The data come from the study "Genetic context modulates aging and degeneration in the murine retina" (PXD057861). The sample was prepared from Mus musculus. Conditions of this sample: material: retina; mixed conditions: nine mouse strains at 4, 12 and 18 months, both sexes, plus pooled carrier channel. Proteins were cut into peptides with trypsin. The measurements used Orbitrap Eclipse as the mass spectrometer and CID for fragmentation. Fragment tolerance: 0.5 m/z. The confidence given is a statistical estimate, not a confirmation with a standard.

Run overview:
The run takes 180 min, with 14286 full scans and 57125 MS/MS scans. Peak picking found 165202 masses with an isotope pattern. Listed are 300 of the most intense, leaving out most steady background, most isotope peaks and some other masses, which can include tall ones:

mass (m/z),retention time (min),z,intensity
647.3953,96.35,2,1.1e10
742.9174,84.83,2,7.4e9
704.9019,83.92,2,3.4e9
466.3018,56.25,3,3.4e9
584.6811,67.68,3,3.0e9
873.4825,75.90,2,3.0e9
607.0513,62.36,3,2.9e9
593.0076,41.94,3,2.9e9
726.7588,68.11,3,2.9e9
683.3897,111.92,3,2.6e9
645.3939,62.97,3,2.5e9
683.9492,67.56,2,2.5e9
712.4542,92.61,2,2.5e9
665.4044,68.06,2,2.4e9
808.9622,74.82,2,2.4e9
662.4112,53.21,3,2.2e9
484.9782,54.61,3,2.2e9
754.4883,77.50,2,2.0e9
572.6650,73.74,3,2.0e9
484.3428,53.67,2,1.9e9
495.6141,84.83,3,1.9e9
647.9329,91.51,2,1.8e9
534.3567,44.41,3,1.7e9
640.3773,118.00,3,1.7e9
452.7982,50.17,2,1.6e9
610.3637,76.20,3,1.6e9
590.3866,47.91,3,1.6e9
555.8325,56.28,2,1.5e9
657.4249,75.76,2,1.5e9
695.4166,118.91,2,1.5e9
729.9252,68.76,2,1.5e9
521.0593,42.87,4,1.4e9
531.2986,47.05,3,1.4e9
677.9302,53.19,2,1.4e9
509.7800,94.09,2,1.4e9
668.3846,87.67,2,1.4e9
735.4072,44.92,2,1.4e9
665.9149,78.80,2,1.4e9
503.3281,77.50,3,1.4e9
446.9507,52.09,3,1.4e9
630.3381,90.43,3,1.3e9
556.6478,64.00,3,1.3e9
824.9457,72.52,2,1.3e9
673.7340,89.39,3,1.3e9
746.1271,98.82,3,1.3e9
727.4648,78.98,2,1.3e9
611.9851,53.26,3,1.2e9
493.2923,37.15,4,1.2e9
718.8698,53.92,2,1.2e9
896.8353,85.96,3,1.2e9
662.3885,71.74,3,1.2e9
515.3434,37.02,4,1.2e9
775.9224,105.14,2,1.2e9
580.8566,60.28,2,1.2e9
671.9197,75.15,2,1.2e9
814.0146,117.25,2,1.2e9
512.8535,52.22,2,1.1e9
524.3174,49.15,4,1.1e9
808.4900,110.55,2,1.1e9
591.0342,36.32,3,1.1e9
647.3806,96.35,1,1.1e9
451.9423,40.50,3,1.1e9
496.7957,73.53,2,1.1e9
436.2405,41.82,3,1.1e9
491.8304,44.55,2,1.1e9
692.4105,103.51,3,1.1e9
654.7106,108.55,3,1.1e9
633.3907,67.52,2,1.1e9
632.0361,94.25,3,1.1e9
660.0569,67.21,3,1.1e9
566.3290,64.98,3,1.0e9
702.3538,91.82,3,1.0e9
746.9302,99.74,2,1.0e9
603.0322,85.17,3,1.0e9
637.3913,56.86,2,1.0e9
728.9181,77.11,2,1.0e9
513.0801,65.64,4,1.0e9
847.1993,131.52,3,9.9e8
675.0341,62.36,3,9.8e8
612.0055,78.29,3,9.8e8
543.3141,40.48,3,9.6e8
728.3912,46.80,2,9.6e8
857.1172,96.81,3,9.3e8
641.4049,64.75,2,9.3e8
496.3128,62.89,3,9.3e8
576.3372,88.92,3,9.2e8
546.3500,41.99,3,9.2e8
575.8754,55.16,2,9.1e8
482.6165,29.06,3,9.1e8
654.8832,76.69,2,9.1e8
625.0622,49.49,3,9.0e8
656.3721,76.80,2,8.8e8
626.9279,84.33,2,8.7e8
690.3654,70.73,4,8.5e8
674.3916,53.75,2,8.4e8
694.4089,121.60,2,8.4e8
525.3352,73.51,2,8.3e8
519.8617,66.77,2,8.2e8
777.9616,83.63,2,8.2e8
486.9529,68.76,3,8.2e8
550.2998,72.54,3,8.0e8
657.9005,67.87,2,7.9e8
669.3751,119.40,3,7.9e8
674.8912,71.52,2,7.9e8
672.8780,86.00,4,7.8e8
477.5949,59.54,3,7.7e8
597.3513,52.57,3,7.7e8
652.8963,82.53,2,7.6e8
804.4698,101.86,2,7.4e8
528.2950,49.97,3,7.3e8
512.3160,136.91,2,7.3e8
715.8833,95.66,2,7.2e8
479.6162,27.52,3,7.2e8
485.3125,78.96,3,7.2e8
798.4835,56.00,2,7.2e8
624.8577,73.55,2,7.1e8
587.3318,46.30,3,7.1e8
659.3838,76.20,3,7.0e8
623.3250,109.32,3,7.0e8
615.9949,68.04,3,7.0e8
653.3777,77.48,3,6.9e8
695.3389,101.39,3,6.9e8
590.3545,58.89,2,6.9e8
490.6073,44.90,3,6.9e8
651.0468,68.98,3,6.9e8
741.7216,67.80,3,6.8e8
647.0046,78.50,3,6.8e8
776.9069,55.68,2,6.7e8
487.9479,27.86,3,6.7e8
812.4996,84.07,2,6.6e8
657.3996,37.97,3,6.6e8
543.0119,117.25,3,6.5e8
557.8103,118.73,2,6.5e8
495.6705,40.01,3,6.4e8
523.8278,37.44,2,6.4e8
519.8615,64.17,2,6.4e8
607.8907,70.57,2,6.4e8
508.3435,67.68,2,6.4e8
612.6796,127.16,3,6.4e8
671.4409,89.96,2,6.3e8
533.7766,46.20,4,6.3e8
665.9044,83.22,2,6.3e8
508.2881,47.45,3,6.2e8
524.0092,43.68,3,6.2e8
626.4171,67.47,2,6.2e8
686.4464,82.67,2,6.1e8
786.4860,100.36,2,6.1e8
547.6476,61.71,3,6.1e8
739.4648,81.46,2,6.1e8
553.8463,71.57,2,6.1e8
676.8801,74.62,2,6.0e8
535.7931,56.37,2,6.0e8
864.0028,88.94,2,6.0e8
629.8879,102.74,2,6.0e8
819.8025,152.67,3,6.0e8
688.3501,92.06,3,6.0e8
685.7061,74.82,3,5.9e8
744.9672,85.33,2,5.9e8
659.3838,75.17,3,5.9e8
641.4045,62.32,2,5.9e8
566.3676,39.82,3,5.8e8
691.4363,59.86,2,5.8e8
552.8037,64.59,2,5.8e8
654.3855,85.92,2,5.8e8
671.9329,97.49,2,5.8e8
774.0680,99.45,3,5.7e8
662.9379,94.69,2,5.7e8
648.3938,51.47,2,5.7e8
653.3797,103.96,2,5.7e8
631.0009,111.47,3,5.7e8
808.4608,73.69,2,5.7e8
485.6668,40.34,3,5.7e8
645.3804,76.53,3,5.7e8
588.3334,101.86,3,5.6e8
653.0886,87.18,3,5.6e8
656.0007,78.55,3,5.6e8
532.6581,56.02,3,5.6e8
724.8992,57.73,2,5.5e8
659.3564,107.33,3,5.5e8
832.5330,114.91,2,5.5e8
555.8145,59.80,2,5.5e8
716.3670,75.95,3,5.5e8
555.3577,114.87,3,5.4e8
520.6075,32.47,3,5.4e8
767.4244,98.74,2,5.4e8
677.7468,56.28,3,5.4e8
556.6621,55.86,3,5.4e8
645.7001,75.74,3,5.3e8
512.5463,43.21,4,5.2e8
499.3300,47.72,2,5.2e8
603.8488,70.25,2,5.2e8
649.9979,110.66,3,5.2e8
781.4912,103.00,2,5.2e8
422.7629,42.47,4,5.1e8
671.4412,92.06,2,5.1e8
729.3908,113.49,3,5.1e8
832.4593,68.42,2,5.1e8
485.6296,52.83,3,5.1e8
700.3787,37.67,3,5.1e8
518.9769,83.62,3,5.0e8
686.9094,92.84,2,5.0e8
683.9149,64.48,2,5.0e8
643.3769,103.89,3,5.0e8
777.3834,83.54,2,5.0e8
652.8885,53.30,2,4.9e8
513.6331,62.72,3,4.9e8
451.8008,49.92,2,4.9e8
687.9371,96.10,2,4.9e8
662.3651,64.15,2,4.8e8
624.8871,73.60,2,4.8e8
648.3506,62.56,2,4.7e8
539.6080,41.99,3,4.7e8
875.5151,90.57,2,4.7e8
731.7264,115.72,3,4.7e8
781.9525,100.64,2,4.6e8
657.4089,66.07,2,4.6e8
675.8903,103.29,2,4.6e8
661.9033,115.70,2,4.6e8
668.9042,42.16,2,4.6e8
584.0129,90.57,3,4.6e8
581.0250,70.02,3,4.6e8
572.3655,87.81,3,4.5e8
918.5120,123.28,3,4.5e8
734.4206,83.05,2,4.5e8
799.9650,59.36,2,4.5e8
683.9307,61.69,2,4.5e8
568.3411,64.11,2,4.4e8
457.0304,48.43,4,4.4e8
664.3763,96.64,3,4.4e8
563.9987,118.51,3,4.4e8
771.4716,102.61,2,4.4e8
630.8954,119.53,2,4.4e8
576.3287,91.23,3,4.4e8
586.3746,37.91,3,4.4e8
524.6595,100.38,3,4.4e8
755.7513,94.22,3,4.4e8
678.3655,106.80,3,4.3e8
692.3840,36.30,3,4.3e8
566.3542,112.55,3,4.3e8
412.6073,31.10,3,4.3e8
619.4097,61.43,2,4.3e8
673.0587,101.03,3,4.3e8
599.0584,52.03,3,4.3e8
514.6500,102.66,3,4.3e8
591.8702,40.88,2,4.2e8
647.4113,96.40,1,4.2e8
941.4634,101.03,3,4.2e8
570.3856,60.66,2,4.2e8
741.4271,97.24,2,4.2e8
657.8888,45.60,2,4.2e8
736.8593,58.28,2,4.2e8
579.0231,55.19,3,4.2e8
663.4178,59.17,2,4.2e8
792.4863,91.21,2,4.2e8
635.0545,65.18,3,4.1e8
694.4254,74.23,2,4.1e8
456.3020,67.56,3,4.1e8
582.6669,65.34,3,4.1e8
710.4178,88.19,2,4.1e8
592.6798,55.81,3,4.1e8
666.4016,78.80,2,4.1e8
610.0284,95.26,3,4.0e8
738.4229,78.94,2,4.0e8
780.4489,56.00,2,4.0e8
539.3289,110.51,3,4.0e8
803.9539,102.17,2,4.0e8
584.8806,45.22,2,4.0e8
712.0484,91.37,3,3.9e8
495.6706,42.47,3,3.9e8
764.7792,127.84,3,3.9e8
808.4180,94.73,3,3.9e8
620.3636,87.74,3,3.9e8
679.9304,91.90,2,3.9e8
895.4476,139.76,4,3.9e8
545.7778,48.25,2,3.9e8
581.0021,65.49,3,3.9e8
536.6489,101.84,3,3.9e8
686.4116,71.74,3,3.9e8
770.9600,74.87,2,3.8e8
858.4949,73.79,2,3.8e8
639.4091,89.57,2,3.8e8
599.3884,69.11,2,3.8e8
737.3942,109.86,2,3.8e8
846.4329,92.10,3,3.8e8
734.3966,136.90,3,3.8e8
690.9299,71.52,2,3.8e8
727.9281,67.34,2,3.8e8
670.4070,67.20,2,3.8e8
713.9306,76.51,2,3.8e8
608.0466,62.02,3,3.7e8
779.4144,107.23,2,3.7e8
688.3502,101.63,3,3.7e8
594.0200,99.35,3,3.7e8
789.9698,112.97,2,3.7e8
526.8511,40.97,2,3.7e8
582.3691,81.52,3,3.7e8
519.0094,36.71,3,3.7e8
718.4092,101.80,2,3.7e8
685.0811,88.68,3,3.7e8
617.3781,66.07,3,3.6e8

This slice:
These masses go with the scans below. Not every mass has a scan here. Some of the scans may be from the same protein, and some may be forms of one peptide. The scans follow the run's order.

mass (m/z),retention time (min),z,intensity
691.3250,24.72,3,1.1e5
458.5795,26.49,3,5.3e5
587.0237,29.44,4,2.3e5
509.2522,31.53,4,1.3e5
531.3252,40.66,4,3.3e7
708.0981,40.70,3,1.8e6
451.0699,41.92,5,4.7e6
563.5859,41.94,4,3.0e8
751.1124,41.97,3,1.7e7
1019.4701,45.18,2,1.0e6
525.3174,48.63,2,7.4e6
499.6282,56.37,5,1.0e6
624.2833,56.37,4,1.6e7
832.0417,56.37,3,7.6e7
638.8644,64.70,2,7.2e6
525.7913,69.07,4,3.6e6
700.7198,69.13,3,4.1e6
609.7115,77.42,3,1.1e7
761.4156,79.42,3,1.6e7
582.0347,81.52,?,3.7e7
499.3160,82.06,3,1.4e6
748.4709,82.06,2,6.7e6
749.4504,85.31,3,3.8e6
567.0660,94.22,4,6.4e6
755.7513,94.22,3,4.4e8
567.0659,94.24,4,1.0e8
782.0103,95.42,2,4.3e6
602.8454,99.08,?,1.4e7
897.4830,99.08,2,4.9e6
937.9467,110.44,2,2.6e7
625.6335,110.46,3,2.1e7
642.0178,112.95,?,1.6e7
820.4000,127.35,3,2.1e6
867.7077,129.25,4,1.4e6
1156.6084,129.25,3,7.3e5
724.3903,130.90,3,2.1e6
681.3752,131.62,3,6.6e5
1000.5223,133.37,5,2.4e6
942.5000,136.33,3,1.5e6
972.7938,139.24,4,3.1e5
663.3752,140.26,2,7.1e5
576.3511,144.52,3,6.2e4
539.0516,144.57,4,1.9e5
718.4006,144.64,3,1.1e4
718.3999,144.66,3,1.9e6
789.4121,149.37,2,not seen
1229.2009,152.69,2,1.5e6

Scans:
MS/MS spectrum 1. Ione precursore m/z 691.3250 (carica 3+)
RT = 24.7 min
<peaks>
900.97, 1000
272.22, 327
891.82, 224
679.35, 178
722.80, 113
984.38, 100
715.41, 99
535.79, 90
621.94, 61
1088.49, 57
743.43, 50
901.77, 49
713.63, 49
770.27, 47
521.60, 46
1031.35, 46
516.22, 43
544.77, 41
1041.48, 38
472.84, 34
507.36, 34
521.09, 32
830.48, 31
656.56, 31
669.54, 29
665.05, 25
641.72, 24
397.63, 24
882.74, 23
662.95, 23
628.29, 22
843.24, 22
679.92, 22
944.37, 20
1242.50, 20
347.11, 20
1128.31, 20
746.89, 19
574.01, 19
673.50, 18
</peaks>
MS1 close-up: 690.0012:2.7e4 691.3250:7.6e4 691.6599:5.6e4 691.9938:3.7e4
Putative peptide: [+304.2071]-HAETSGGSGPGDSGPSDPR - very high
Source protein: Zinc finger CCCH domain-containing protein 4 (Zc3h4, Q6ZPZ3)
Fragment matches:
272.22  y2
472.84  b7++
516.22  b8++
535.79  b9-H2O++
544.77  b9++
628.29  y6
679.35  b12++
715.41  y7
722.80  b13++
743.43  b4
891.82  b17-H2O++
900.97  b17++
944.37  b7
984.38  y10
1041.48  y11
1088.49  b9

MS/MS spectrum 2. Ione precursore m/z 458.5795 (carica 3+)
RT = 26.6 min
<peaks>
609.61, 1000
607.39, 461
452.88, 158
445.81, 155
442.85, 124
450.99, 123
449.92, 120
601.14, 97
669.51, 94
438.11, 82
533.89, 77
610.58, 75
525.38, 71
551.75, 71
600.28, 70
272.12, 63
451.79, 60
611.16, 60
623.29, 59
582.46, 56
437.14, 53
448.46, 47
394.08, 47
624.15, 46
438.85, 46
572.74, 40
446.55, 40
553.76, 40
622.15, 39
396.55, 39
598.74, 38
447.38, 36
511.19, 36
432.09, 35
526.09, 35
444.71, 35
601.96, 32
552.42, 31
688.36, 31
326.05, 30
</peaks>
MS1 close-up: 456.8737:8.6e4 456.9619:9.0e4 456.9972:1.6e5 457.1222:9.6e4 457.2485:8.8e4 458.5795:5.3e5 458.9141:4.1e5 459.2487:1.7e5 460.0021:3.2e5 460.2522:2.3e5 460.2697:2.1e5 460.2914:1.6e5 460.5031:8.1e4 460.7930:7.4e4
Putative peptide: [+304.2071]-YNSYNRPR - low
Source protein: Zinc finger CCCH domain-containing protein 4 (Zc3h4, Q6ZPZ3), if the peptide is right
Fragment matches:
452.88  precursor-H2O+++
582.46  b2
669.51  b3

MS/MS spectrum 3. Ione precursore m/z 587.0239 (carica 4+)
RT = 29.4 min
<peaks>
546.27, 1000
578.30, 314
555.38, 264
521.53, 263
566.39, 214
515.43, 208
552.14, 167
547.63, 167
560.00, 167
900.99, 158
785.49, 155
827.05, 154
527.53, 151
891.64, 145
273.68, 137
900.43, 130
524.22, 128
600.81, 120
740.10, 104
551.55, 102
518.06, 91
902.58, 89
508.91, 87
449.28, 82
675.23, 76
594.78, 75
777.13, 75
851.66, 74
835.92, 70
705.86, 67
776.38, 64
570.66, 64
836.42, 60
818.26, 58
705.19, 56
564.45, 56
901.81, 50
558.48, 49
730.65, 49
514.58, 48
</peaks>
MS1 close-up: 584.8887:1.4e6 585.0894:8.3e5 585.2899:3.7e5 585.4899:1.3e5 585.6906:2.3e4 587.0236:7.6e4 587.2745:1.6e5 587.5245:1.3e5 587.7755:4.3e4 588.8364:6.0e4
Putative peptide: [+304.2071]-THTGERPYYC[+57.0215]TEPGC[+57.0215]GR - high
Source protein: Zinc finger protein 143 (Znf143, O70230)
Fragment matches:
273.68  y5++
449.28  y4
515.43  a2
524.22  b10+++
546.27  y5
600.81  b12+++
675.23  y6
776.38  y7
785.49  b10++
827.05  b11-H2O++
835.92  b11++
851.66  y14++
891.64  b12-H2O++
900.43  b12++

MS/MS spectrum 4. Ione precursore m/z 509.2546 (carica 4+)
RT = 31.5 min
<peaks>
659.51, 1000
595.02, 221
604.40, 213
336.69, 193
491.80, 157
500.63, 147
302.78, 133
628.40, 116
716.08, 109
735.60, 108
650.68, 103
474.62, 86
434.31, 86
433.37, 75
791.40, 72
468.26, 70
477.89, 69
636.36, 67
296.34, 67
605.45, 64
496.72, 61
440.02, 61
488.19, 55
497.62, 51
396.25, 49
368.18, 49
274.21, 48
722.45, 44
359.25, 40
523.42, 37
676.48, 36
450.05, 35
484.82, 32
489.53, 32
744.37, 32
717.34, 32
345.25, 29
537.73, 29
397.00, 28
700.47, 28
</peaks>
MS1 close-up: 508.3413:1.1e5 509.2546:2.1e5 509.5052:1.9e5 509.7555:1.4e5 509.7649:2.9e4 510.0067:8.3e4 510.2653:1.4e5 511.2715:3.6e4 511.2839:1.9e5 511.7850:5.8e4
Putative peptide: [+304.2071]-QNGIEDESHEYRPR - very high
Source protein: Protein furry homolog (Fry, E9Q8I9)
Fragment matches:
302.78  b3++
433.37  b1
595.02  y9++
604.40  b3
605.45  b3 iso1
659.51  y10++
716.08  y11++
717.34  b4
722.45  b10++
735.60  y12-H2O++
744.37  y12++

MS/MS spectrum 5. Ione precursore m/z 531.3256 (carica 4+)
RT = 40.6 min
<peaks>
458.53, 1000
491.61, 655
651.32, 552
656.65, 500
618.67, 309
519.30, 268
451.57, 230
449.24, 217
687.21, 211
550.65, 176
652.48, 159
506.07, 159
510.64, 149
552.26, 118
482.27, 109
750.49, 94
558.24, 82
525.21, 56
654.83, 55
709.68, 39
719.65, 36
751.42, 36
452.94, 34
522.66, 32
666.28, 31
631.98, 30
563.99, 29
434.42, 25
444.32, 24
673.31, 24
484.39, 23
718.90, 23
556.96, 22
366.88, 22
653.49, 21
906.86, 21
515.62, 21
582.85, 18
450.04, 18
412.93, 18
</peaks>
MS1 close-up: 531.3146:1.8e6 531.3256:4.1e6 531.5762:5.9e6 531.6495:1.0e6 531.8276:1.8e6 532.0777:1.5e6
Putative peptide: [+304.2071]-ESGK[+304.2071]PGAHVTVK[+304.2071] - very high
Source protein: Heterogeneous nuclear ribonucleoproteins A2/B1 (Hnrnpa2b1, O88569)
Fragment matches:
451.57  y1
458.53  b8+++
491.61  b9+++
506.07  b4++
550.65  y2
556.96  y8++
618.67  b7++
651.32  y3
652.48  y3 iso1
687.21  b8++
750.49  y4
751.42  y4 iso1

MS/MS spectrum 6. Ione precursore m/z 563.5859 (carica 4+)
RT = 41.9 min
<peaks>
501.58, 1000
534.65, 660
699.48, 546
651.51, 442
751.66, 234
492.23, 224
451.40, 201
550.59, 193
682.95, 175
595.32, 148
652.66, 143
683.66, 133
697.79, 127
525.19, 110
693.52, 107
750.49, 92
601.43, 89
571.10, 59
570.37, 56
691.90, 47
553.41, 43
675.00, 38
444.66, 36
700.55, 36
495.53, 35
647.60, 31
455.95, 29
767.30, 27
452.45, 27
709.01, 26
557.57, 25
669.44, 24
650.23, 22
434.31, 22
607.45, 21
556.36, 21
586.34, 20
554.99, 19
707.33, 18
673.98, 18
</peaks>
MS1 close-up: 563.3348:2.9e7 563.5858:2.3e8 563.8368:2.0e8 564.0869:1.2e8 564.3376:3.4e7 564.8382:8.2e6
Compared with scan 5, this peptide measures about 129.04 Da heavier. Shared peaks include scan 5's y1, y2, y3 and y4. Moved by the same mass, divided by the ion's charge: scan 5's b7++ to 682.95 (b8++ here), b8++ to 751.66 (b9++ here), b8+++ to 501.58 (b9+++ here).
Putative peptide: [+304.2071]-EESGK[+304.2071]PGAHVTVK[+304.2071] - very high
Source protein: Heterogeneous nuclear ribonucleoproteins A2/B1 (Hnrnpa2b1, O88569)
Fragment matches:
451.40  y1
452.45  y1 iso1
501.58  b9+++
534.65  b10+++ or y10+++
550.59  y2
647.60  b7++
651.51  y3
652.66  y3 iso1
682.95  b8++
750.49  y4
751.66  b9++

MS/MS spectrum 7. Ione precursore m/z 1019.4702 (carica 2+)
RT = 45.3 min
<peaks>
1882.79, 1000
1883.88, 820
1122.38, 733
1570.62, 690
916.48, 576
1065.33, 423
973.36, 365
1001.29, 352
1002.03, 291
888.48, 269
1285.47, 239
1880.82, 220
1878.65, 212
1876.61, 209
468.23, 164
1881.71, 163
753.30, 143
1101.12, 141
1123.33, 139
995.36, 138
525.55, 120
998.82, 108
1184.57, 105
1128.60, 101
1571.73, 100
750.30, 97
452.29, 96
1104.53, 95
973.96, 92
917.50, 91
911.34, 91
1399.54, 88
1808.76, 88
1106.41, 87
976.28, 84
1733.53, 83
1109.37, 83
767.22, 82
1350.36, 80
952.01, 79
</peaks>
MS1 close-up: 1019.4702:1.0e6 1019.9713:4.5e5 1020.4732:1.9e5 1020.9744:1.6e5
Putative peptide: [+304.2071]-YGGGNYGPGGSGGSGGYGGR - very high
Source protein: Heterogeneous nuclear ribonucleoproteins A2/B1 (Hnrnpa2b1, O88569)
Fragment matches:
452.29  y4
468.23  b1
750.30  y9-NH3
753.30  b5
767.22  y9
888.48  a6
911.34  y11
916.48  b6
917.50  b6 iso1
973.36  b7
1065.33  y13
1109.37  b9-H2O
1122.38  y14
1123.33  y14 iso1
1184.57  b10
1285.47  y15
1399.54  y16
1570.62  y19
1571.73  y19 iso1

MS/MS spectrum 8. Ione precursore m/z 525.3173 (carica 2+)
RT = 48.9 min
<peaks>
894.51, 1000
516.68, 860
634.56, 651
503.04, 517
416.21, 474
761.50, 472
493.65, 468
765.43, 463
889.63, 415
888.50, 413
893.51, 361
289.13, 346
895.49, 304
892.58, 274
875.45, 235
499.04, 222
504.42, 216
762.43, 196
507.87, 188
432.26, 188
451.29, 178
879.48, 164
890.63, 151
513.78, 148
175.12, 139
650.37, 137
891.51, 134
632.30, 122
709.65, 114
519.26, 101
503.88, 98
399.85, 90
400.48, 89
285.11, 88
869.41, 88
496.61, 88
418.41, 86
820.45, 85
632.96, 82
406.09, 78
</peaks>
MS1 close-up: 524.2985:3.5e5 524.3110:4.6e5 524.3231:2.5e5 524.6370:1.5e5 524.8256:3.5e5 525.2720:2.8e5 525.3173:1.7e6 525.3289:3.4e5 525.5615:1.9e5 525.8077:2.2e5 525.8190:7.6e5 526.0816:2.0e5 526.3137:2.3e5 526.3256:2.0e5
Putative peptide: [+304.2071]-LEAGLSR - very low; [+304.2071]-LEALGSR - very low
Fragment matches, taking the likeliest candidate:
175.12  y1
418.41  b1
432.26  y4
503.04  y5
503.88  y5 iso1
516.68  precursor-H2O++
519.26  a2
632.30  y6
875.45  b6

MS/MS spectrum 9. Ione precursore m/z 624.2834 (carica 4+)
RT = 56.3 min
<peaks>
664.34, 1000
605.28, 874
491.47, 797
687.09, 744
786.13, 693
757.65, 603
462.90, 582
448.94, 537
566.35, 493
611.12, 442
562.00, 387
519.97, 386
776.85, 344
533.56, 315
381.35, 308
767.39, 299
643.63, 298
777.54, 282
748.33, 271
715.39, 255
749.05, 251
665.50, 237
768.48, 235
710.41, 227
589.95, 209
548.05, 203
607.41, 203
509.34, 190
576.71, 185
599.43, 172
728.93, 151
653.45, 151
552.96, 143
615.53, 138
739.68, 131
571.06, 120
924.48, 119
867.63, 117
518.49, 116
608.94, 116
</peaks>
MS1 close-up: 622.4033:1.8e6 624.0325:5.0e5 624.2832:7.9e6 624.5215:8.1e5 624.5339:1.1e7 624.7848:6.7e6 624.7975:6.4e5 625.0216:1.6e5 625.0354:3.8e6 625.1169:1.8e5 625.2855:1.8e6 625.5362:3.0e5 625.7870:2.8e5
Putative peptide: [+304.2071]-NMGGPYGGGNYGPGGSGGSGGYGGR - very high
Source protein: Heterogeneous nuclear ribonucleoproteins A2/B1 (Hnrnpa2b1, O88569)
Fragment matches:
509.34  y5
533.56  y13++
552.96  y14-H2O++
562.00  y14++
566.35  y6
607.41  b3
643.63  y15++
653.45  y7
664.34  b4
665.50  b4 iso1
710.41  y8
715.39  b12++
728.93  y17++
757.65  y18++
767.39  y9
786.13  y19++
867.63  y20++
924.48  b6

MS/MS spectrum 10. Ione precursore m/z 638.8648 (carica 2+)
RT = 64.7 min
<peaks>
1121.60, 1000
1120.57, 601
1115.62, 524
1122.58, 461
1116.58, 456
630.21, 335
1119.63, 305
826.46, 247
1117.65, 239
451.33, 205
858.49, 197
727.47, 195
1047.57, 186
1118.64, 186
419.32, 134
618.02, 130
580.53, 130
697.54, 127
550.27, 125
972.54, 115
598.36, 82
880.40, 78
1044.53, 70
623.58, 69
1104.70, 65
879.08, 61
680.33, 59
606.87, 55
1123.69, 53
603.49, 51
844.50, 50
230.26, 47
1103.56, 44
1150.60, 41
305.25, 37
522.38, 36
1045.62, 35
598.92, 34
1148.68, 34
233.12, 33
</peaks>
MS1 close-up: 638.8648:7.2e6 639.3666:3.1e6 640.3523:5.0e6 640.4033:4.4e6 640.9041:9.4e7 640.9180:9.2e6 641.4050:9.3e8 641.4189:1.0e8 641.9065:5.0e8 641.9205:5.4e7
Putative peptide: unknown

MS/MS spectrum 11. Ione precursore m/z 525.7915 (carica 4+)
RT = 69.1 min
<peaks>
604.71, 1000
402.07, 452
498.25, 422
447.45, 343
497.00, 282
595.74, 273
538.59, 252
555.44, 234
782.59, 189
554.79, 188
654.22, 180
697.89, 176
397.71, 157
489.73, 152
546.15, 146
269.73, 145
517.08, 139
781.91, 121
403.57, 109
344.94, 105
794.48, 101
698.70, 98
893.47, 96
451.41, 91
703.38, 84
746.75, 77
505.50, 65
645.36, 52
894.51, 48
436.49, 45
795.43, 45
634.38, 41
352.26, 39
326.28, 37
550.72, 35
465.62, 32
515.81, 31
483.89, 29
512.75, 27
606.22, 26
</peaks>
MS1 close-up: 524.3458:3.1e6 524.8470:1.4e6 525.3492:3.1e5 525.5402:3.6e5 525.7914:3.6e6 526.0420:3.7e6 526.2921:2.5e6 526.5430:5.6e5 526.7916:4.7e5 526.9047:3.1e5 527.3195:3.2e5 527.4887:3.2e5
Putative peptide: [+304.2071]-LTDC[+57.0215]VVMRDPASK[+304.2071] - very high
Source protein: Heterogeneous nuclear ribonucleoproteins A2/B1 (Hnrnpa2b1, O88569)
Fragment matches:
269.73  y2++
403.57  y8+++
436.49  y9+++
447.45  b5++
451.41  y1
489.73  y6++ or y10+++
497.00  b6++
538.59  y2
554.79  y7++
604.71  y8++
634.38  b3
654.22  y9++
697.89  b9++
746.75  b10++
781.91  b11++
794.48  b4
795.43  b4 iso1
893.47  b5
894.51  b5 iso1

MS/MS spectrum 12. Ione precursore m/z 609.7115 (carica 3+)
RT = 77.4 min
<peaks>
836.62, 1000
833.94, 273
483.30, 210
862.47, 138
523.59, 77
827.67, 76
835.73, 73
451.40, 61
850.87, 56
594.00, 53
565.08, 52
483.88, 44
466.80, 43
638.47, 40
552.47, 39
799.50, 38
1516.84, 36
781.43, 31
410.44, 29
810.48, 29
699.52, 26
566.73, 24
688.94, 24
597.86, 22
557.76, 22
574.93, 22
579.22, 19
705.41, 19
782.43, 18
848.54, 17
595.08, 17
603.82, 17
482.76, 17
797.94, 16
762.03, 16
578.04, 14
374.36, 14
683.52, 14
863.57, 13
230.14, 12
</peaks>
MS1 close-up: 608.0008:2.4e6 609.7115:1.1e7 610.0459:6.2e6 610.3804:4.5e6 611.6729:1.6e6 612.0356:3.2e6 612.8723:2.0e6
Putative peptide: [+304.2071]-LK[+304.2071]DYFTK[+304.2071] - very high
Source protein: Heterogeneous nuclear ribonucleoprotein A/B (Hnrnpab, Q99020)
Fragment matches:
451.40  y1
483.30  b3++
552.47  y2
565.08  b4++
638.47  b5++
688.94  b6++
699.52  y3
862.47  y4
863.57  y4 iso1

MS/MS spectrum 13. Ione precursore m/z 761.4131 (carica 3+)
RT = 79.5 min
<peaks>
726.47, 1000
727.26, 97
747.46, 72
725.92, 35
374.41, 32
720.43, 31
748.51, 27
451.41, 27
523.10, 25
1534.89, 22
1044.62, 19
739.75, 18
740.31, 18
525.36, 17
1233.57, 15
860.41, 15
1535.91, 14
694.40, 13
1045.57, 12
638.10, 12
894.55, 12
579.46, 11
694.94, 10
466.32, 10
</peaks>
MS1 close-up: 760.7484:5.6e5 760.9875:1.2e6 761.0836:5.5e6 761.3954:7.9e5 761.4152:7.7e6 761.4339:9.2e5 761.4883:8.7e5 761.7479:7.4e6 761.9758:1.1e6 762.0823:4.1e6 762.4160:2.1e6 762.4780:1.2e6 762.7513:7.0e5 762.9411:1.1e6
Putative peptide: [+304.2071]-LEQGQAIDDLM[+15.9949]PAQK[+304.2071] picked at isotope +1 - low; [+304.2071]-LEQ[+0.9840]GQAIDDLM[+15.9949]PAQK[+304.2071] - very low; [+304.2071]-LEQGQ[+0.9840]AIDDLM[+15.9949]PAQK[+304.2071] - very low
Source protein: Creatine kinase B-type (Ckb, Q04447), if the peptide is right
Fragment matches, taking the likeliest candidate:
374.41  y4++
451.41  y1
523.10  b7++
579.46  y2
747.46  y4
748.51  y4 iso1
894.55  y5
1044.62  b7
1045.57  b7 iso1
1534.89  b11
1535.91  b11 iso1

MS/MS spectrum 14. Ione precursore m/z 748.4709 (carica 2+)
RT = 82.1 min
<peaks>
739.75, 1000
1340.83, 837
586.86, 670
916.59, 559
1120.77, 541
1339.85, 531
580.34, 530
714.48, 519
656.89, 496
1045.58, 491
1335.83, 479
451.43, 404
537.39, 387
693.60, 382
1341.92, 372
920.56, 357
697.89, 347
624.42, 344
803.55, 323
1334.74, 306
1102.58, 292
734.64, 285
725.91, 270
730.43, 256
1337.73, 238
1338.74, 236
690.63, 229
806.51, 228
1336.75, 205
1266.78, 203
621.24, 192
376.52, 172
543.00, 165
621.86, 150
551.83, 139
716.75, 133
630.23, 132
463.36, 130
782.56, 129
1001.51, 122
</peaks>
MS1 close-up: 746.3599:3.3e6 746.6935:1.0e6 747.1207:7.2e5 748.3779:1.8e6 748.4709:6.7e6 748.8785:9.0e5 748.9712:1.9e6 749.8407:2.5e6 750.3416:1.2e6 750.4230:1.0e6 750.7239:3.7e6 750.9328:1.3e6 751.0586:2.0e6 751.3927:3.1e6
Putative peptide: [+304.2071]-ASLNLIEK[+304.2071] - very high
Source protein: Importin subunit alpha-1 (Kpna2, P52293)
Fragment matches:
451.43  y1
463.36  b2
551.83  y7-H2O++
580.34  y2
693.60  y3
739.75  precursor-H2O++
803.55  b5
806.51  y4
916.59  b6
920.56  y5
1045.58  b7
1120.77  y7

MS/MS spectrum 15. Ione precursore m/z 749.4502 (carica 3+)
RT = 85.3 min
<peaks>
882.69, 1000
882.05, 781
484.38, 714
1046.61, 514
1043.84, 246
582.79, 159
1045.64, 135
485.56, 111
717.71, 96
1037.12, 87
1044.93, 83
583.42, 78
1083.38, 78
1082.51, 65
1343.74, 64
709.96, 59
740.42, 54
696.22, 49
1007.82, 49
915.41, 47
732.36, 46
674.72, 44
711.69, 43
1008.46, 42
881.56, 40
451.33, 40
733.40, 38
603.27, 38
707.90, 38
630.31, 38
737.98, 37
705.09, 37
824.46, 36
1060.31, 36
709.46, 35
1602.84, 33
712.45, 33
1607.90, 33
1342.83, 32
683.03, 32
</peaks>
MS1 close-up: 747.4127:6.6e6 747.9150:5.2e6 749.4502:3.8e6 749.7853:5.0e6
Putative peptide: [+304.2071]-LNAEK[+304.2071]PSSIVDPLVR - very high
Source protein: 1-phosphatidylinositol 4,5-bisphosphate phosphodiesterase delta-3 (Plcd3, Q8K2J0)
Fragment matches:
484.38  y4
485.56  y4 iso1
582.79  b5++
603.27  b3
674.72  b7++
709.46  b8-H2O++
732.36  b4
824.46  b10++
882.05  b11++
1082.51  y10

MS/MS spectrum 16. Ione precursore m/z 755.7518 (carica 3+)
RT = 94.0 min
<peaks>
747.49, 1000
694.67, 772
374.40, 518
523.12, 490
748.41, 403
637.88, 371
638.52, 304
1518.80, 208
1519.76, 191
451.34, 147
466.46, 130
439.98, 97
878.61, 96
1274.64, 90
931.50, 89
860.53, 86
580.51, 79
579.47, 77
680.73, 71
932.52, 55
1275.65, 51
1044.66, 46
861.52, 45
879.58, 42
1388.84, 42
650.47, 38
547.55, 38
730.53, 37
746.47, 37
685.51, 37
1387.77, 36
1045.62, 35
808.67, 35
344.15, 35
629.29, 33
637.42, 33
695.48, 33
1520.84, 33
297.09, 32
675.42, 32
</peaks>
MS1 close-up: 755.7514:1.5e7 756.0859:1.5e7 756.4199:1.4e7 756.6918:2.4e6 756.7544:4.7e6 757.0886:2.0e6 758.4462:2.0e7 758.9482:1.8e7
Putative peptide: [+304.2071]-LEQGQAIDDLMPAQK[+304.2071] - very high
Source protein: Creatine kinase B-type (Ckb, Q04447)
Fragment matches:
374.40  y4++
439.98  y5++
451.34  y1
466.46  b6++
523.12  b7++
547.55  b2
579.47  y2
580.51  b8++
637.88  b9++
650.47  y3
675.42  b3
685.51  b10-H2O++
694.67  b10++
730.53  y4-NH3
747.49  y4
748.41  y4 iso1
808.67  b12++
860.53  b5 or y5-H2O
878.61  y5
879.58  y5 iso1
931.50  b6
932.52  b6 iso1
1044.66  b7
1045.62  b7 iso1
1274.64  b9
1275.65  b9 iso1
1387.77  b10
1388.84  y10-NH3
1518.80  b11
1519.76  b11 iso1

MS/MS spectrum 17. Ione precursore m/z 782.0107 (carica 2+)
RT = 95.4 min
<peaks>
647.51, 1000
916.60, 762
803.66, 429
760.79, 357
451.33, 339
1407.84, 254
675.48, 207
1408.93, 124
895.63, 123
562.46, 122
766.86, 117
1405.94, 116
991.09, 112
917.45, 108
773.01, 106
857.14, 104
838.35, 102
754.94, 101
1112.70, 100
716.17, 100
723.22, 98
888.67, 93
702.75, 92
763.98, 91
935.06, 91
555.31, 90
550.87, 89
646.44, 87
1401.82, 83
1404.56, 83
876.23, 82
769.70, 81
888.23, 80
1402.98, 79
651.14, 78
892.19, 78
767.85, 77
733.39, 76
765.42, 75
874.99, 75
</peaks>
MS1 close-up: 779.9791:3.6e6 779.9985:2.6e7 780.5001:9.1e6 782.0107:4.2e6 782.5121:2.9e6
Putative peptide: [+304.2071]-GSLLQIPVK[+304.2071] - very high
Source protein: Sodium bicarbonate cotransporter 3 (Slc4a7, Q8BTY2)
Fragment matches:
451.33  y1
562.46  b3
647.51  y3
675.48  b4
760.79  y4
773.01  precursor-H2O++
803.66  b5
888.67  y5
916.60  b6
917.45  b6 iso1
1112.70  b8

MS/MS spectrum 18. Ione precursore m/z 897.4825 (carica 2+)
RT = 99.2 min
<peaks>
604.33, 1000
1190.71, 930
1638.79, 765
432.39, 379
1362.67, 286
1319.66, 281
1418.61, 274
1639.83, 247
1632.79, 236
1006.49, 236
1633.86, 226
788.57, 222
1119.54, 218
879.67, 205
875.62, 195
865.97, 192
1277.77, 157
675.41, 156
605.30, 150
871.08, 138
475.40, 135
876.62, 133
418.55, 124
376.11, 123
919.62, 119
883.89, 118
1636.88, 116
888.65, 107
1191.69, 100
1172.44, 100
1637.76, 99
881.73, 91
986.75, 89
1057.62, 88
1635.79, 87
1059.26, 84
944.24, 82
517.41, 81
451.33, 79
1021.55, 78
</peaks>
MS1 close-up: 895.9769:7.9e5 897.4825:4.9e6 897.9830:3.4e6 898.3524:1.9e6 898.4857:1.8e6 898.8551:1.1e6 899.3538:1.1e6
Putative peptide: [+304.2071]-AVEALSSLDGDLSGR - very high
Source protein: Creatine kinase B-type (Ckb, Q04447)
Fragment matches:
376.11  b1
432.39  y4
451.33  y9-H2O++
475.40  b2
604.33  y6 or b3
675.41  b4
788.57  b5
875.62  b6
876.62  b6 iso1
888.65  precursor-H2O++
919.62  y9
1006.49  y10
1057.62  b8-H2O
1119.54  y11
1190.71  y12 or b9
1319.66  y13
1362.67  b11
1418.61  y14

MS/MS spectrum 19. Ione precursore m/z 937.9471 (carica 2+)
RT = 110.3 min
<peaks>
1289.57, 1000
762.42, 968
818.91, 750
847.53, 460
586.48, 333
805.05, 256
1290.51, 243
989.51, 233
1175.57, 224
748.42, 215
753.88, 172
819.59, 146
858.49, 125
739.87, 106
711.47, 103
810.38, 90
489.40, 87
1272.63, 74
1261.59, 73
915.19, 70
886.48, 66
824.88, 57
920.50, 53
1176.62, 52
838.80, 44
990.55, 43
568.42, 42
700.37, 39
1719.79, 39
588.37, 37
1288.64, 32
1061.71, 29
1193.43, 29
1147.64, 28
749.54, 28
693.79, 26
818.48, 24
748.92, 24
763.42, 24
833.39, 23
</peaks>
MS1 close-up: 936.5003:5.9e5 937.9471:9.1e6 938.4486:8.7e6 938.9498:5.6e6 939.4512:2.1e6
Putative peptide: [+304.2071]-NYEFMWNPHLGY - very high
Source protein: Creatine kinase B-type (Ckb, Q04447)
Fragment matches:
489.40  y4
568.42  y5-H2O
586.48  y5
700.37  y6
711.47  b3
762.42  b9++
818.91  b10++
847.53  b11++
858.49  b4
886.48  y7
989.51  b5
990.55  b5 iso1
1175.57  b6
1176.62  b6 iso1
1261.59  a7
1272.63  b7-NH3
1289.57  b7
1290.51  b7 iso1

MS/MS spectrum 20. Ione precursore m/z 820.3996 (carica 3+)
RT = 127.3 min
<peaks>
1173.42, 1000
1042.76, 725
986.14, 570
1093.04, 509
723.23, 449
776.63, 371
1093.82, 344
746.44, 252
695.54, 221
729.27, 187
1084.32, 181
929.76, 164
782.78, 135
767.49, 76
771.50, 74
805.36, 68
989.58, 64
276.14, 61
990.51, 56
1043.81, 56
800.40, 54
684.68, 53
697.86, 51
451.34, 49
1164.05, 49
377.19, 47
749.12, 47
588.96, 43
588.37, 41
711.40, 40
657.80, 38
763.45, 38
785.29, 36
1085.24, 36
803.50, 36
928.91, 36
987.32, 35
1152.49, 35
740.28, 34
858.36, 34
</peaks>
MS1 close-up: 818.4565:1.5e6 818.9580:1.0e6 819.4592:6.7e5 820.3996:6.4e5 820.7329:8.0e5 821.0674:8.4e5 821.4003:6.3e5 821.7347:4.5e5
Against scan 19, the neutral mass is about 584.30 Da heavier. The peaks in common include scan 19's b3, b4 and b5.
Putative peptide: [+304.2071]-NYEFMWNPHLGYILTC[+57.0215]P - high
Source protein: Creatine kinase B-type (Ckb, Q04447)
Fragment matches:
276.14  y2
377.19  y3
711.40  b3
805.36  y7-H2O
858.36  b4
928.91  b12++
989.58  b5
1093.04  b15++

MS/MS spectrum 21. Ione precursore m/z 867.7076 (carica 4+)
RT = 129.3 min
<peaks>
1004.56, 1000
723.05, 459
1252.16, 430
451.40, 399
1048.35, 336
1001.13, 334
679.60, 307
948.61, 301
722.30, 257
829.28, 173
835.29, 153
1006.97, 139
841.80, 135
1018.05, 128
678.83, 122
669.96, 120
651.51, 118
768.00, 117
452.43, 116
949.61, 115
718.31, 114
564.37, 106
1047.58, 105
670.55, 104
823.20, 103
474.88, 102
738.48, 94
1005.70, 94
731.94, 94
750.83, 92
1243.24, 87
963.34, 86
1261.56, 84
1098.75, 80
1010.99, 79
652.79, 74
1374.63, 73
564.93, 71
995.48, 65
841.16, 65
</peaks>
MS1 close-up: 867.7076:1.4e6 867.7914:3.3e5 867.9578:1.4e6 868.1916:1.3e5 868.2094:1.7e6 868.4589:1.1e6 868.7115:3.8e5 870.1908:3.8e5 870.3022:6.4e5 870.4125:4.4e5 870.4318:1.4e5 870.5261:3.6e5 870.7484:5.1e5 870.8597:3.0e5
Putative peptide: [+304.2071]-FVVEDYDTTSPNDFVGQSTLPLSSLK[+304.2071] - high
Source protein: 1-phosphatidylinositol 4,5-bisphosphate phosphodiesterase delta-3 (Plcd3, Q8K2J0)
Fragment matches:
451.40  y1
474.88  y6++
564.37  y2
651.51  y3
718.31  y11++
738.48  y4
841.16  y13++
948.61  y6
949.61  y6 iso1
1047.58  y17++
1374.63  b9

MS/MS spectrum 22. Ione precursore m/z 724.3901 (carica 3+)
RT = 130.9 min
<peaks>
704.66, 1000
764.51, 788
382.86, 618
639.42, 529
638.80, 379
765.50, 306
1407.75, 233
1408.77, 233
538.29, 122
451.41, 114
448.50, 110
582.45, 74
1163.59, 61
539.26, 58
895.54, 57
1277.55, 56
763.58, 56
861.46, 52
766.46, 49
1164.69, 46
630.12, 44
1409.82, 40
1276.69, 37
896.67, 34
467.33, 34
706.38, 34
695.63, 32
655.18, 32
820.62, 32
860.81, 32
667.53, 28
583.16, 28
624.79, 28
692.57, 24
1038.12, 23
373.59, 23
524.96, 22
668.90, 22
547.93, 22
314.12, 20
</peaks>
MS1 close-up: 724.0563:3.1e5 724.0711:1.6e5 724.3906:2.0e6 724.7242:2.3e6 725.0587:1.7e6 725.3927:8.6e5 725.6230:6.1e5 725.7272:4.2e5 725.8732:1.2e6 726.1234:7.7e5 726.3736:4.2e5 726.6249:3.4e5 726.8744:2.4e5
Putative peptide: [+304.2071]-ELSWLDDLMPESK[+304.2071] - very high
Source protein: Sodium bicarbonate cotransporter 3 (Slc4a7, Q8BTY2) (or a close relative)
Fragment matches:
382.86  y4++
448.50  y5++
451.41  y1
524.96  b6++
538.29  y2
539.26  y2 iso1
582.45  b7++
638.80  b8++
704.66  b9++
764.51  y4
765.50  y4 iso1
820.62  b4
895.54  y5
896.67  y5 iso1
1163.59  b7
1164.69  b7 iso1
1276.69  b8
1407.75  b9
1408.77  b9 iso1

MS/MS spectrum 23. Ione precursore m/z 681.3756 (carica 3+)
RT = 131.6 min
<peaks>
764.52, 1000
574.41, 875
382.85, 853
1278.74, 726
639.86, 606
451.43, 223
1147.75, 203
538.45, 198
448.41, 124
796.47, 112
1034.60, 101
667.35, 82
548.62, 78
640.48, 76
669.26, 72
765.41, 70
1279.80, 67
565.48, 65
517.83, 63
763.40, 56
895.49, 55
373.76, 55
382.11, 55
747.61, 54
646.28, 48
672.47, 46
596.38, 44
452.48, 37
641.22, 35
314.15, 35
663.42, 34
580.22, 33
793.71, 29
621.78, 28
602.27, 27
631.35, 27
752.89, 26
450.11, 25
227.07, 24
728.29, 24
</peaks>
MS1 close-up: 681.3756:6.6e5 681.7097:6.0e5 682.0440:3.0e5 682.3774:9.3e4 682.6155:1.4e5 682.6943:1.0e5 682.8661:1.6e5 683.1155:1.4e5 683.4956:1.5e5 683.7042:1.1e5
Compared with scan 22, this peptide measures about 129.04 Da lighter. The peaks in common include that scan's y1, y2, y4, y4++, y5 and y5++. Moved by the same mass, divided by the ion's charge: that scan's b7 to 1034.60 (b6 here), b7++ to 517.83 (b6++ here), b8 to 1147.75 (b7 here), b8++ to 574.41 (b7++ here), b9 to 1278.74 (b8 here).
Putative peptide: [+304.2071]-LSWLDDLMPESK[+304.2071] - very high
Source protein: Sodium bicarbonate cotransporter 3 (Slc4a7, Q8BTY2) (or a close relative)
Fragment matches:
382.85  y4++
448.41  y5++
451.43  y1
452.48  y1 iso1
517.83  b6++
538.45  y2
565.48  b7-H2O++
574.41  b7++
639.86  b8++
663.42  a3
667.35  y3 or y9-H2O++
752.89  b10++
764.52  y4
765.41  y4 iso1
796.47  b11++
895.49  y5
1034.60  b6
1147.75  b7
1278.74  b8
1279.80  b8 iso1

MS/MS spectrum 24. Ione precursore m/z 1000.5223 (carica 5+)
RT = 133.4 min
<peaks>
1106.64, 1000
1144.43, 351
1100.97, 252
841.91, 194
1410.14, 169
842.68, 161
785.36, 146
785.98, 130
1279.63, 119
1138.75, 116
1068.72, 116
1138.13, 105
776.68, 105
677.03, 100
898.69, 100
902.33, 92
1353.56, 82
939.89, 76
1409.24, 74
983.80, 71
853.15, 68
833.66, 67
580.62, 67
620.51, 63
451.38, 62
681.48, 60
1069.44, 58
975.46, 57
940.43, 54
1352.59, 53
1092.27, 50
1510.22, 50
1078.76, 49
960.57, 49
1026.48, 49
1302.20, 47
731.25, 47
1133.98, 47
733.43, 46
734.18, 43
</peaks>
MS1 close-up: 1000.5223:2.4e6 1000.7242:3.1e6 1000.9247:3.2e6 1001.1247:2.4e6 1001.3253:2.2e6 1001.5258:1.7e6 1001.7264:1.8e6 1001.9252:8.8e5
Putative peptide: [+304.2071]-AYSGSQIDILIDQGK[+304.2071]DDEFLSNGQLLPDNFIAAC[+57.0215]TEK[+304.2071] - high
Source protein: S-formylglutathione hydrolase (Esd, Q9R0P3)
Fragment matches:
451.38  y1
580.62  y2
677.03  b10++
681.48  y3
841.91  y4
898.69  b6
1106.64  b25+++
1144.43  b26+++
1279.63  b18++
1510.22  b22++

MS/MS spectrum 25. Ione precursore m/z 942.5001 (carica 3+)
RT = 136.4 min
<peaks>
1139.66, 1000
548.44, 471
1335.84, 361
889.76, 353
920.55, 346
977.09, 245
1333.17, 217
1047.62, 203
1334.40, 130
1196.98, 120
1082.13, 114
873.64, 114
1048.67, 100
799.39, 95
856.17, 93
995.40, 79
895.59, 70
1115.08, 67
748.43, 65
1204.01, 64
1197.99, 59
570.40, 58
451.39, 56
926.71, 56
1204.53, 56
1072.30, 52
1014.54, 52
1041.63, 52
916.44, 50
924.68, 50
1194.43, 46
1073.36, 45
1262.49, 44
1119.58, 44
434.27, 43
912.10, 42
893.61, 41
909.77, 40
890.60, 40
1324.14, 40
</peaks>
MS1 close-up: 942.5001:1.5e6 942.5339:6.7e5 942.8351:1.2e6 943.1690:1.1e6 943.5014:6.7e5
Putative peptide: [+304.2071]-EYFGQFGEIEAIELPIDPK[+304.2071] with a sodium ion in place of a proton (+21.982 Da) (unlocalised) - low
Source protein: Heterogeneous nuclear ribonucleoprotein A/B (Hnrnpab, Q99020), if the peptide is right
Fragment matches:
434.27  b1
451.39  y1
548.44  y2
799.39  b11++
856.17  b12++
873.64  y5
920.55  b13++
977.09  b14++
1041.63  y16++
1082.13  b16++
1115.08  y17++
1139.66  b17++
1196.98  y18++
1262.49  b8

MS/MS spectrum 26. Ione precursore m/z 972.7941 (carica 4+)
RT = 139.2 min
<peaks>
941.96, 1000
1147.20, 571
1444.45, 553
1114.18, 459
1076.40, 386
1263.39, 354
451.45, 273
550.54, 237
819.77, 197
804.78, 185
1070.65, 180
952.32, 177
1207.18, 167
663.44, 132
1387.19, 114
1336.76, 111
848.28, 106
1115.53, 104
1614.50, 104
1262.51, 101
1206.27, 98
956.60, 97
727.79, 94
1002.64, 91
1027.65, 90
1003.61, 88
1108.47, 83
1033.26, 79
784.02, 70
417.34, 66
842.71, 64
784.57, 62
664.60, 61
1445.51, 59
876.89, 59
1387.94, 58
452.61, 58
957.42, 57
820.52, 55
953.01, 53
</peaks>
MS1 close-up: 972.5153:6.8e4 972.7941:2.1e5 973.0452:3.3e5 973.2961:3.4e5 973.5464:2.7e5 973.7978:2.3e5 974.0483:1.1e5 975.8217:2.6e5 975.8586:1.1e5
Putative peptide: [+304.2071]-RDGSIPLPAEILAGGC[+57.0215]AGGSQVIFTNPLEIVK[+304.2071] - high
Source protein: Electrogenic aspartate/glutamate antiporter SLC25A12, mitochondrial (Slc25a12, Q8BH59)
Fragment matches:
417.34  b5++
451.45  y1
452.61  y1 iso1
550.54  y2
663.44  y3
664.60  y3 iso1
727.79  b11++
784.02  b12++
819.77  b13++
848.28  b14++
876.89  b15++
956.60  b16++
1002.64  y6
1206.27  b22++
1262.51  b23++
1387.19  b25++

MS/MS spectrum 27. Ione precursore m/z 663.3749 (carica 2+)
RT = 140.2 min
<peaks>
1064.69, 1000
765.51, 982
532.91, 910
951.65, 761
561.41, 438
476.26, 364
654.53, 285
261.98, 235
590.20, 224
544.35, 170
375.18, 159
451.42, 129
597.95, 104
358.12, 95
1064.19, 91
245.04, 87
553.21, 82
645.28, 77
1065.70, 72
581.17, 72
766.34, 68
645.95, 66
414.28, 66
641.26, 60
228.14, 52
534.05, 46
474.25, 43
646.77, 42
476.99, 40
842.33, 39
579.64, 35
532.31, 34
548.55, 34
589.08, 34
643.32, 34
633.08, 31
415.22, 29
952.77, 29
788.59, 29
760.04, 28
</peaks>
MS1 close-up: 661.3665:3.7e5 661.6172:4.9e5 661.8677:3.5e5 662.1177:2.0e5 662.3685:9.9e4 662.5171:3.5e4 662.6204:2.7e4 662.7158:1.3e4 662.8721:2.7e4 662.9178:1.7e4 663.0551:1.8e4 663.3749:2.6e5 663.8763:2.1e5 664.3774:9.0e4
Putative peptide: [+304.2071]-TFLVWINE - very high
Source protein: Creatine kinase B-type (Ckb, Q04447)
Fragment matches:
245.04  y2-NH3
261.98  y2
358.12  y3-NH3
375.18  y3
544.35  y4-NH3
553.21  b2
561.41  y4
643.32  y5-NH3
654.53  precursor-H2O++
765.51  b4
766.34  b4 iso1
951.65  b5
952.77  b5 iso1
1064.69  b6
1065.70  b6 iso1

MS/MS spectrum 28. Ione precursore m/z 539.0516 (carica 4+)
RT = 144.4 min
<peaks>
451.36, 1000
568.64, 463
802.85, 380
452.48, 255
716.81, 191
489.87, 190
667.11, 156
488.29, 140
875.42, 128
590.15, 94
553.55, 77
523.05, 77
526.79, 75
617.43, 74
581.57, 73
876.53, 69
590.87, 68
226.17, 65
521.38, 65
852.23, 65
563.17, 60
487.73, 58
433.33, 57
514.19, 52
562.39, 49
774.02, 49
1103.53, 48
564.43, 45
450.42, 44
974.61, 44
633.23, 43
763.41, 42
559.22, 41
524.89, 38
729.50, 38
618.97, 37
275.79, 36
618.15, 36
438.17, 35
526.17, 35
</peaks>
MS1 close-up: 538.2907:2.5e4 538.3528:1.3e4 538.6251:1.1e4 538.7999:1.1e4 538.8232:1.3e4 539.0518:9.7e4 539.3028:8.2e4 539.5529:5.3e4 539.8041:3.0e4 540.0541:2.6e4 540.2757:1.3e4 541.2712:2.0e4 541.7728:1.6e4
Putative peptide: LGFSEVELVQMVVDGVK[+304.2071] - high
Source protein: Creatine kinase B-type (Ckb, Q04447)
Fragment matches:
226.17  y1++
275.79  y2++
433.33  y1-H2O
438.17  b8++
451.36  y1
452.48  y1 iso1
487.73  b9++
590.15  y8++
617.43  b11++
633.23  b6
667.11  b12++
716.81  b13++
774.02  b14++
802.85  b15++
852.23  b16++
875.42  b8
876.53  b8 iso1
974.61  b9

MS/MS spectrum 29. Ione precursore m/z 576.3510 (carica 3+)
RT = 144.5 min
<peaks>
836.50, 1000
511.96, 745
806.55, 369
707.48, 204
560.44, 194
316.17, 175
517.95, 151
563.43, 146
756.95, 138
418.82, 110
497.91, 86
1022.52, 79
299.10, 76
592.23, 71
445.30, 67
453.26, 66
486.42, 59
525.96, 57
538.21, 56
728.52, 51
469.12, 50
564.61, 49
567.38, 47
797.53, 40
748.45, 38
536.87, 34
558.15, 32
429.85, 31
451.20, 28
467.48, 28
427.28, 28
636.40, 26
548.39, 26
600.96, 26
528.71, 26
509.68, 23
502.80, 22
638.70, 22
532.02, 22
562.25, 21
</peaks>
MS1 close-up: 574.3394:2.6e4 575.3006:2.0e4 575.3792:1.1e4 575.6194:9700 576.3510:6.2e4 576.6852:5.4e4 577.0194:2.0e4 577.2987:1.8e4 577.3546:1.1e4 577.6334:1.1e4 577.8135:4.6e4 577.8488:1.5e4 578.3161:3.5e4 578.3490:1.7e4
Putative peptide: [+304.2071]-VGGINLLTAGALAGVP - low
Source protein: Electrogenic aspartate/glutamate antiporter SLC25A12, mitochondrial (Slc25a12, Q8BH59), if the peptide is right
Fragment matches:
316.17  b4++
536.87  b8++
563.43  b9-H2O++
600.96  b10++
636.40  b11++
756.95  b14++
806.55  b15++

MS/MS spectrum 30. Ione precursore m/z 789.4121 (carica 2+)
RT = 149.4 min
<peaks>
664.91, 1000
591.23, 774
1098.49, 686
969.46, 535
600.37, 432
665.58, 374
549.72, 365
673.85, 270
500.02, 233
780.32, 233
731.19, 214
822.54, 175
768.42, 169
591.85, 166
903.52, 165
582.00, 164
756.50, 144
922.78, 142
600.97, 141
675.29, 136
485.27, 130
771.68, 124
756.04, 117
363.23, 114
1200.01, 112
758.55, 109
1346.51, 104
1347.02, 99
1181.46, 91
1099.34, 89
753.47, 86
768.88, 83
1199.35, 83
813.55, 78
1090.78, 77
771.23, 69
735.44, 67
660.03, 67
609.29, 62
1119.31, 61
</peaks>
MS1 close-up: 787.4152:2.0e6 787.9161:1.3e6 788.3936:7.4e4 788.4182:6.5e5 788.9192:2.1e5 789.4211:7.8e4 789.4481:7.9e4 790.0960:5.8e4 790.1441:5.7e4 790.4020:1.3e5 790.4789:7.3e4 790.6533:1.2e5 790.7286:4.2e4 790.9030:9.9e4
Putative peptide: [+304.2071]-AAEVFFETFNV - very high
Source protein: Alpha-centractin (Actr1a, P61164) (or a close relative)
Fragment matches:
609.29  y5
675.29  b4
756.50  y6
780.32  precursor-H2O++
822.54  b5
903.52  y7
969.46  b6
1098.49  b7
1099.34  b7 iso1
1346.51  b9

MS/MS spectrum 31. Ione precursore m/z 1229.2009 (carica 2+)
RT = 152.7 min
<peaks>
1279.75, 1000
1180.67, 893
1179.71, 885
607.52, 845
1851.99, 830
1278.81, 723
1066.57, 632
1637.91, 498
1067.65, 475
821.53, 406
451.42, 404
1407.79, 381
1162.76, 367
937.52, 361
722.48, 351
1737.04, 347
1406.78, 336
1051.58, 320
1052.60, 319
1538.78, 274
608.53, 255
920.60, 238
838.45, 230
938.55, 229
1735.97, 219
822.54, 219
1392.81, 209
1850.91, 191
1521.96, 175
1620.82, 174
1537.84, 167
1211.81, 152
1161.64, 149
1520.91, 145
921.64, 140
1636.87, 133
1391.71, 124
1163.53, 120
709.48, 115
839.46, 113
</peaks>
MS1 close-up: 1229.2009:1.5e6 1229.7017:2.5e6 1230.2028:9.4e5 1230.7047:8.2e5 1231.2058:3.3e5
Putative peptide: [+304.2071]-LGFSEVELVQMVVDGVK[+304.2071] - very high
Source protein: Creatine kinase B-type (Ckb, Q04447)
Fragment matches:
451.42  y1
607.52  y3
608.53  y3 iso1
709.48  b4
722.48  y4
821.53  y5
822.54  y5 iso1
838.45  b5
839.46  b5 iso1
920.60  y6
921.64  y6 iso1
937.52  b6
938.55  b6 iso1
1051.58  y7
1066.57  b7
1067.65  b7 iso1
1161.64  b8-H2O or y8-H2O
1179.71  y8
1278.81  y9
1391.71  y10
1406.78  b10
1520.91  y11
1537.84  b11
1636.87  b12
1735.97  b13
1850.91  b14

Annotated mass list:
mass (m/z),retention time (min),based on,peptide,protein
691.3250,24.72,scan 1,[+304.2071]-HAETSGGSGPGDSGPSDPR,Zc3h4
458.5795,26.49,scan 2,[+304.2071]-YNSYNRPR (uncertain),"Zc3h4, if the peptide is right"
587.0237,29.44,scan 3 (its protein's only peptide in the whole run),[+304.2071]-THTGERPYYC[+57.0215]TEPGC[+57.0215]GR,Znf143 (rests on one peptide)
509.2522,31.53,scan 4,[+304.2071]-QNGIEDESHEYRPR,Fry
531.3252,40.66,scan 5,[+304.2071]-ESGK[+304.2071]PGAHVTVK[+304.2071],Hnrnpa2b1
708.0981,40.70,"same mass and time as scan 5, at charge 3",[+304.2071]-ESGK[+304.2071]PGAHVTVK[+304.2071],Hnrnpa2b1
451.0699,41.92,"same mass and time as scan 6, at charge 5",[+304.2071]-EESGK[+304.2071]PGAHVTVK[+304.2071],Hnrnpa2b1
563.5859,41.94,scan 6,[+304.2071]-EESGK[+304.2071]PGAHVTVK[+304.2071],Hnrnpa2b1
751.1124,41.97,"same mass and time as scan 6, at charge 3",[+304.2071]-EESGK[+304.2071]PGAHVTVK[+304.2071],Hnrnpa2b1
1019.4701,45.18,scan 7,[+304.2071]-YGGGNYGPGGSGGSGGYGGR,Hnrnpa2b1
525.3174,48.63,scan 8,[+304.2071]-LEAGLSR (only a guess),-
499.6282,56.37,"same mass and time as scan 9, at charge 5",[+304.2071]-NMGGPYGGGNYGPGGSGGSGGYGGR,Hnrnpa2b1
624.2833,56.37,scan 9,[+304.2071]-NMGGPYGGGNYGPGGSGGSGGYGGR,Hnrnpa2b1
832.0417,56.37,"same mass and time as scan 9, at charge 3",[+304.2071]-NMGGPYGGGNYGPGGSGGSGGYGGR,Hnrnpa2b1
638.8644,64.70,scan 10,no label,-
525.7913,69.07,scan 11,[+304.2071]-LTDC[+57.0215]VVMRDPASK[+304.2071],Hnrnpa2b1
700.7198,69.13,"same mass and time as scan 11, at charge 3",[+304.2071]-LTDC[+57.0215]VVMRDPASK[+304.2071],Hnrnpa2b1
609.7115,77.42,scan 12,[+304.2071]-LK[+304.2071]DYFTK[+304.2071],Hnrnpab
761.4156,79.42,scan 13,[+304.2071]-LEQGQAIDDLM[+15.9949]PAQK[+304.2071] picked at isotope +1 (uncertain),"Ckb, if the peptide is right"
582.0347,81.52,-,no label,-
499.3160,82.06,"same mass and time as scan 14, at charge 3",[+304.2071]-ASLNLIEK[+304.2071],Kpna2
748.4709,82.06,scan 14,[+304.2071]-ASLNLIEK[+304.2071],Kpna2
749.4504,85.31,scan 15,[+304.2071]-LNAEK[+304.2071]PSSIVDPLVR,Plcd3
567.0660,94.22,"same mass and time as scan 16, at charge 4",[+304.2071]-LEQGQAIDDLMPAQK[+304.2071],Ckb
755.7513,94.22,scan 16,[+304.2071]-LEQGQAIDDLMPAQK[+304.2071],Ckb
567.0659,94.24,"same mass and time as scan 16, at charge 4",[+304.2071]-LEQGQAIDDLMPAQK[+304.2071],Ckb
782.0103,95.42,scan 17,[+304.2071]-GSLLQIPVK[+304.2071],Slc4a7
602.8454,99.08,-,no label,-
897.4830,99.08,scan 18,[+304.2071]-AVEALSSLDGDLSGR,Ckb
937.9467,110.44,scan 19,[+304.2071]-NYEFMWNPHLGY,Ckb
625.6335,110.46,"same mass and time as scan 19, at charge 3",[+304.2071]-NYEFMWNPHLGY,Ckb
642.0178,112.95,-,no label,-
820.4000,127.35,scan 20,[+304.2071]-NYEFMWNPHLGYILTC[+57.0215]P,Ckb
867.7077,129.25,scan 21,[+304.2071]-FVVEDYDTTSPNDFVGQSTLPLSSLK[+304.2071],Plcd3
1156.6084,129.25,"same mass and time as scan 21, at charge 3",[+304.2071]-FVVEDYDTTSPNDFVGQSTLPLSSLK[+304.2071],Plcd3
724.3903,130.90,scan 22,[+304.2071]-ELSWLDDLMPESK[+304.2071],Slc4a7 (or a close relative)
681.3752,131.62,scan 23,[+304.2071]-LSWLDDLMPESK[+304.2071],Slc4a7 (or a close relative)
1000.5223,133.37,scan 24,[+304.2071]-AYSGSQIDILIDQGK[+304.2071]DDEFLSNGQLLPDNFIAAC[+57.0215]TEK[+304.2071],Esd
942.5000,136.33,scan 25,[+304.2071]-EYFGQFGEIEAIELPIDPK[+304.2071] with a sodium ion in place of a proton (+21.982 Da); the site is not settled (only a guess),"Hnrnpab, if the peptide is right"
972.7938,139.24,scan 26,[+304.2071]-RDGSIPLPAEILAGGC[+57.0215]AGGSQVIFTNPLEIVK[+304.2071],Slc25a12
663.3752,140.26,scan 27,[+304.2071]-TFLVWINE,Ckb
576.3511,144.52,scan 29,[+304.2071]-VGGINLLTAGALAGVP (uncertain),"Slc25a12, if the peptide is right"
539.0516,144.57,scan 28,LGFSEVELVQMVVDGVK[+304.2071],Ckb
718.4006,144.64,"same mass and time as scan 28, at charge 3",LGFSEVELVQMVVDGVK[+304.2071],Ckb
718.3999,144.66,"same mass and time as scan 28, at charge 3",LGFSEVELVQMVVDGVK[+304.2071],Ckb
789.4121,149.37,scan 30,[+304.2071]-AAEVFFETFNV,Actr1a (or a close relative)
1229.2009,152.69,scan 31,[+304.2071]-LGFSEVELVQMVVDGVK[+304.2071],Ckb

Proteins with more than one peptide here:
- Scans 5, 6, 7, 9 and 11: 5 peptides of Heterogeneous nuclear ribonucleoproteins A2/B1 (Hnrnpa2b1, O88569). These scans cover residues 47-59, 100-112 and 326-350 of its 353 residues.
- Scans 15 and 21: 2 peptides of 1-phosphatidylinositol 4,5-bisphosphate phosphodiesterase delta-3 (Plcd3, Q8K2J0). These scans cover residues 671-685 and 730-755 of its 785 residues.
- Scans 16, 18, 19, 20, 27, 28 and 31: 6 peptides of Creatine kinase B-type (Ckb, Q04447). These scans cover residues 158-172, 224-231, 268-284, 342-358 and 367-381 of its 381 residues. Scan 13 may belong here too.
- Scans 17, 22 and 23: 3 peptides of Sodium bicarbonate cotransporter 3 (Slc4a7, Q8BTY2). These scans cover residues 914-926 and 959-967 of its 1034 residues. 2 of the peptides could also come from a close relative.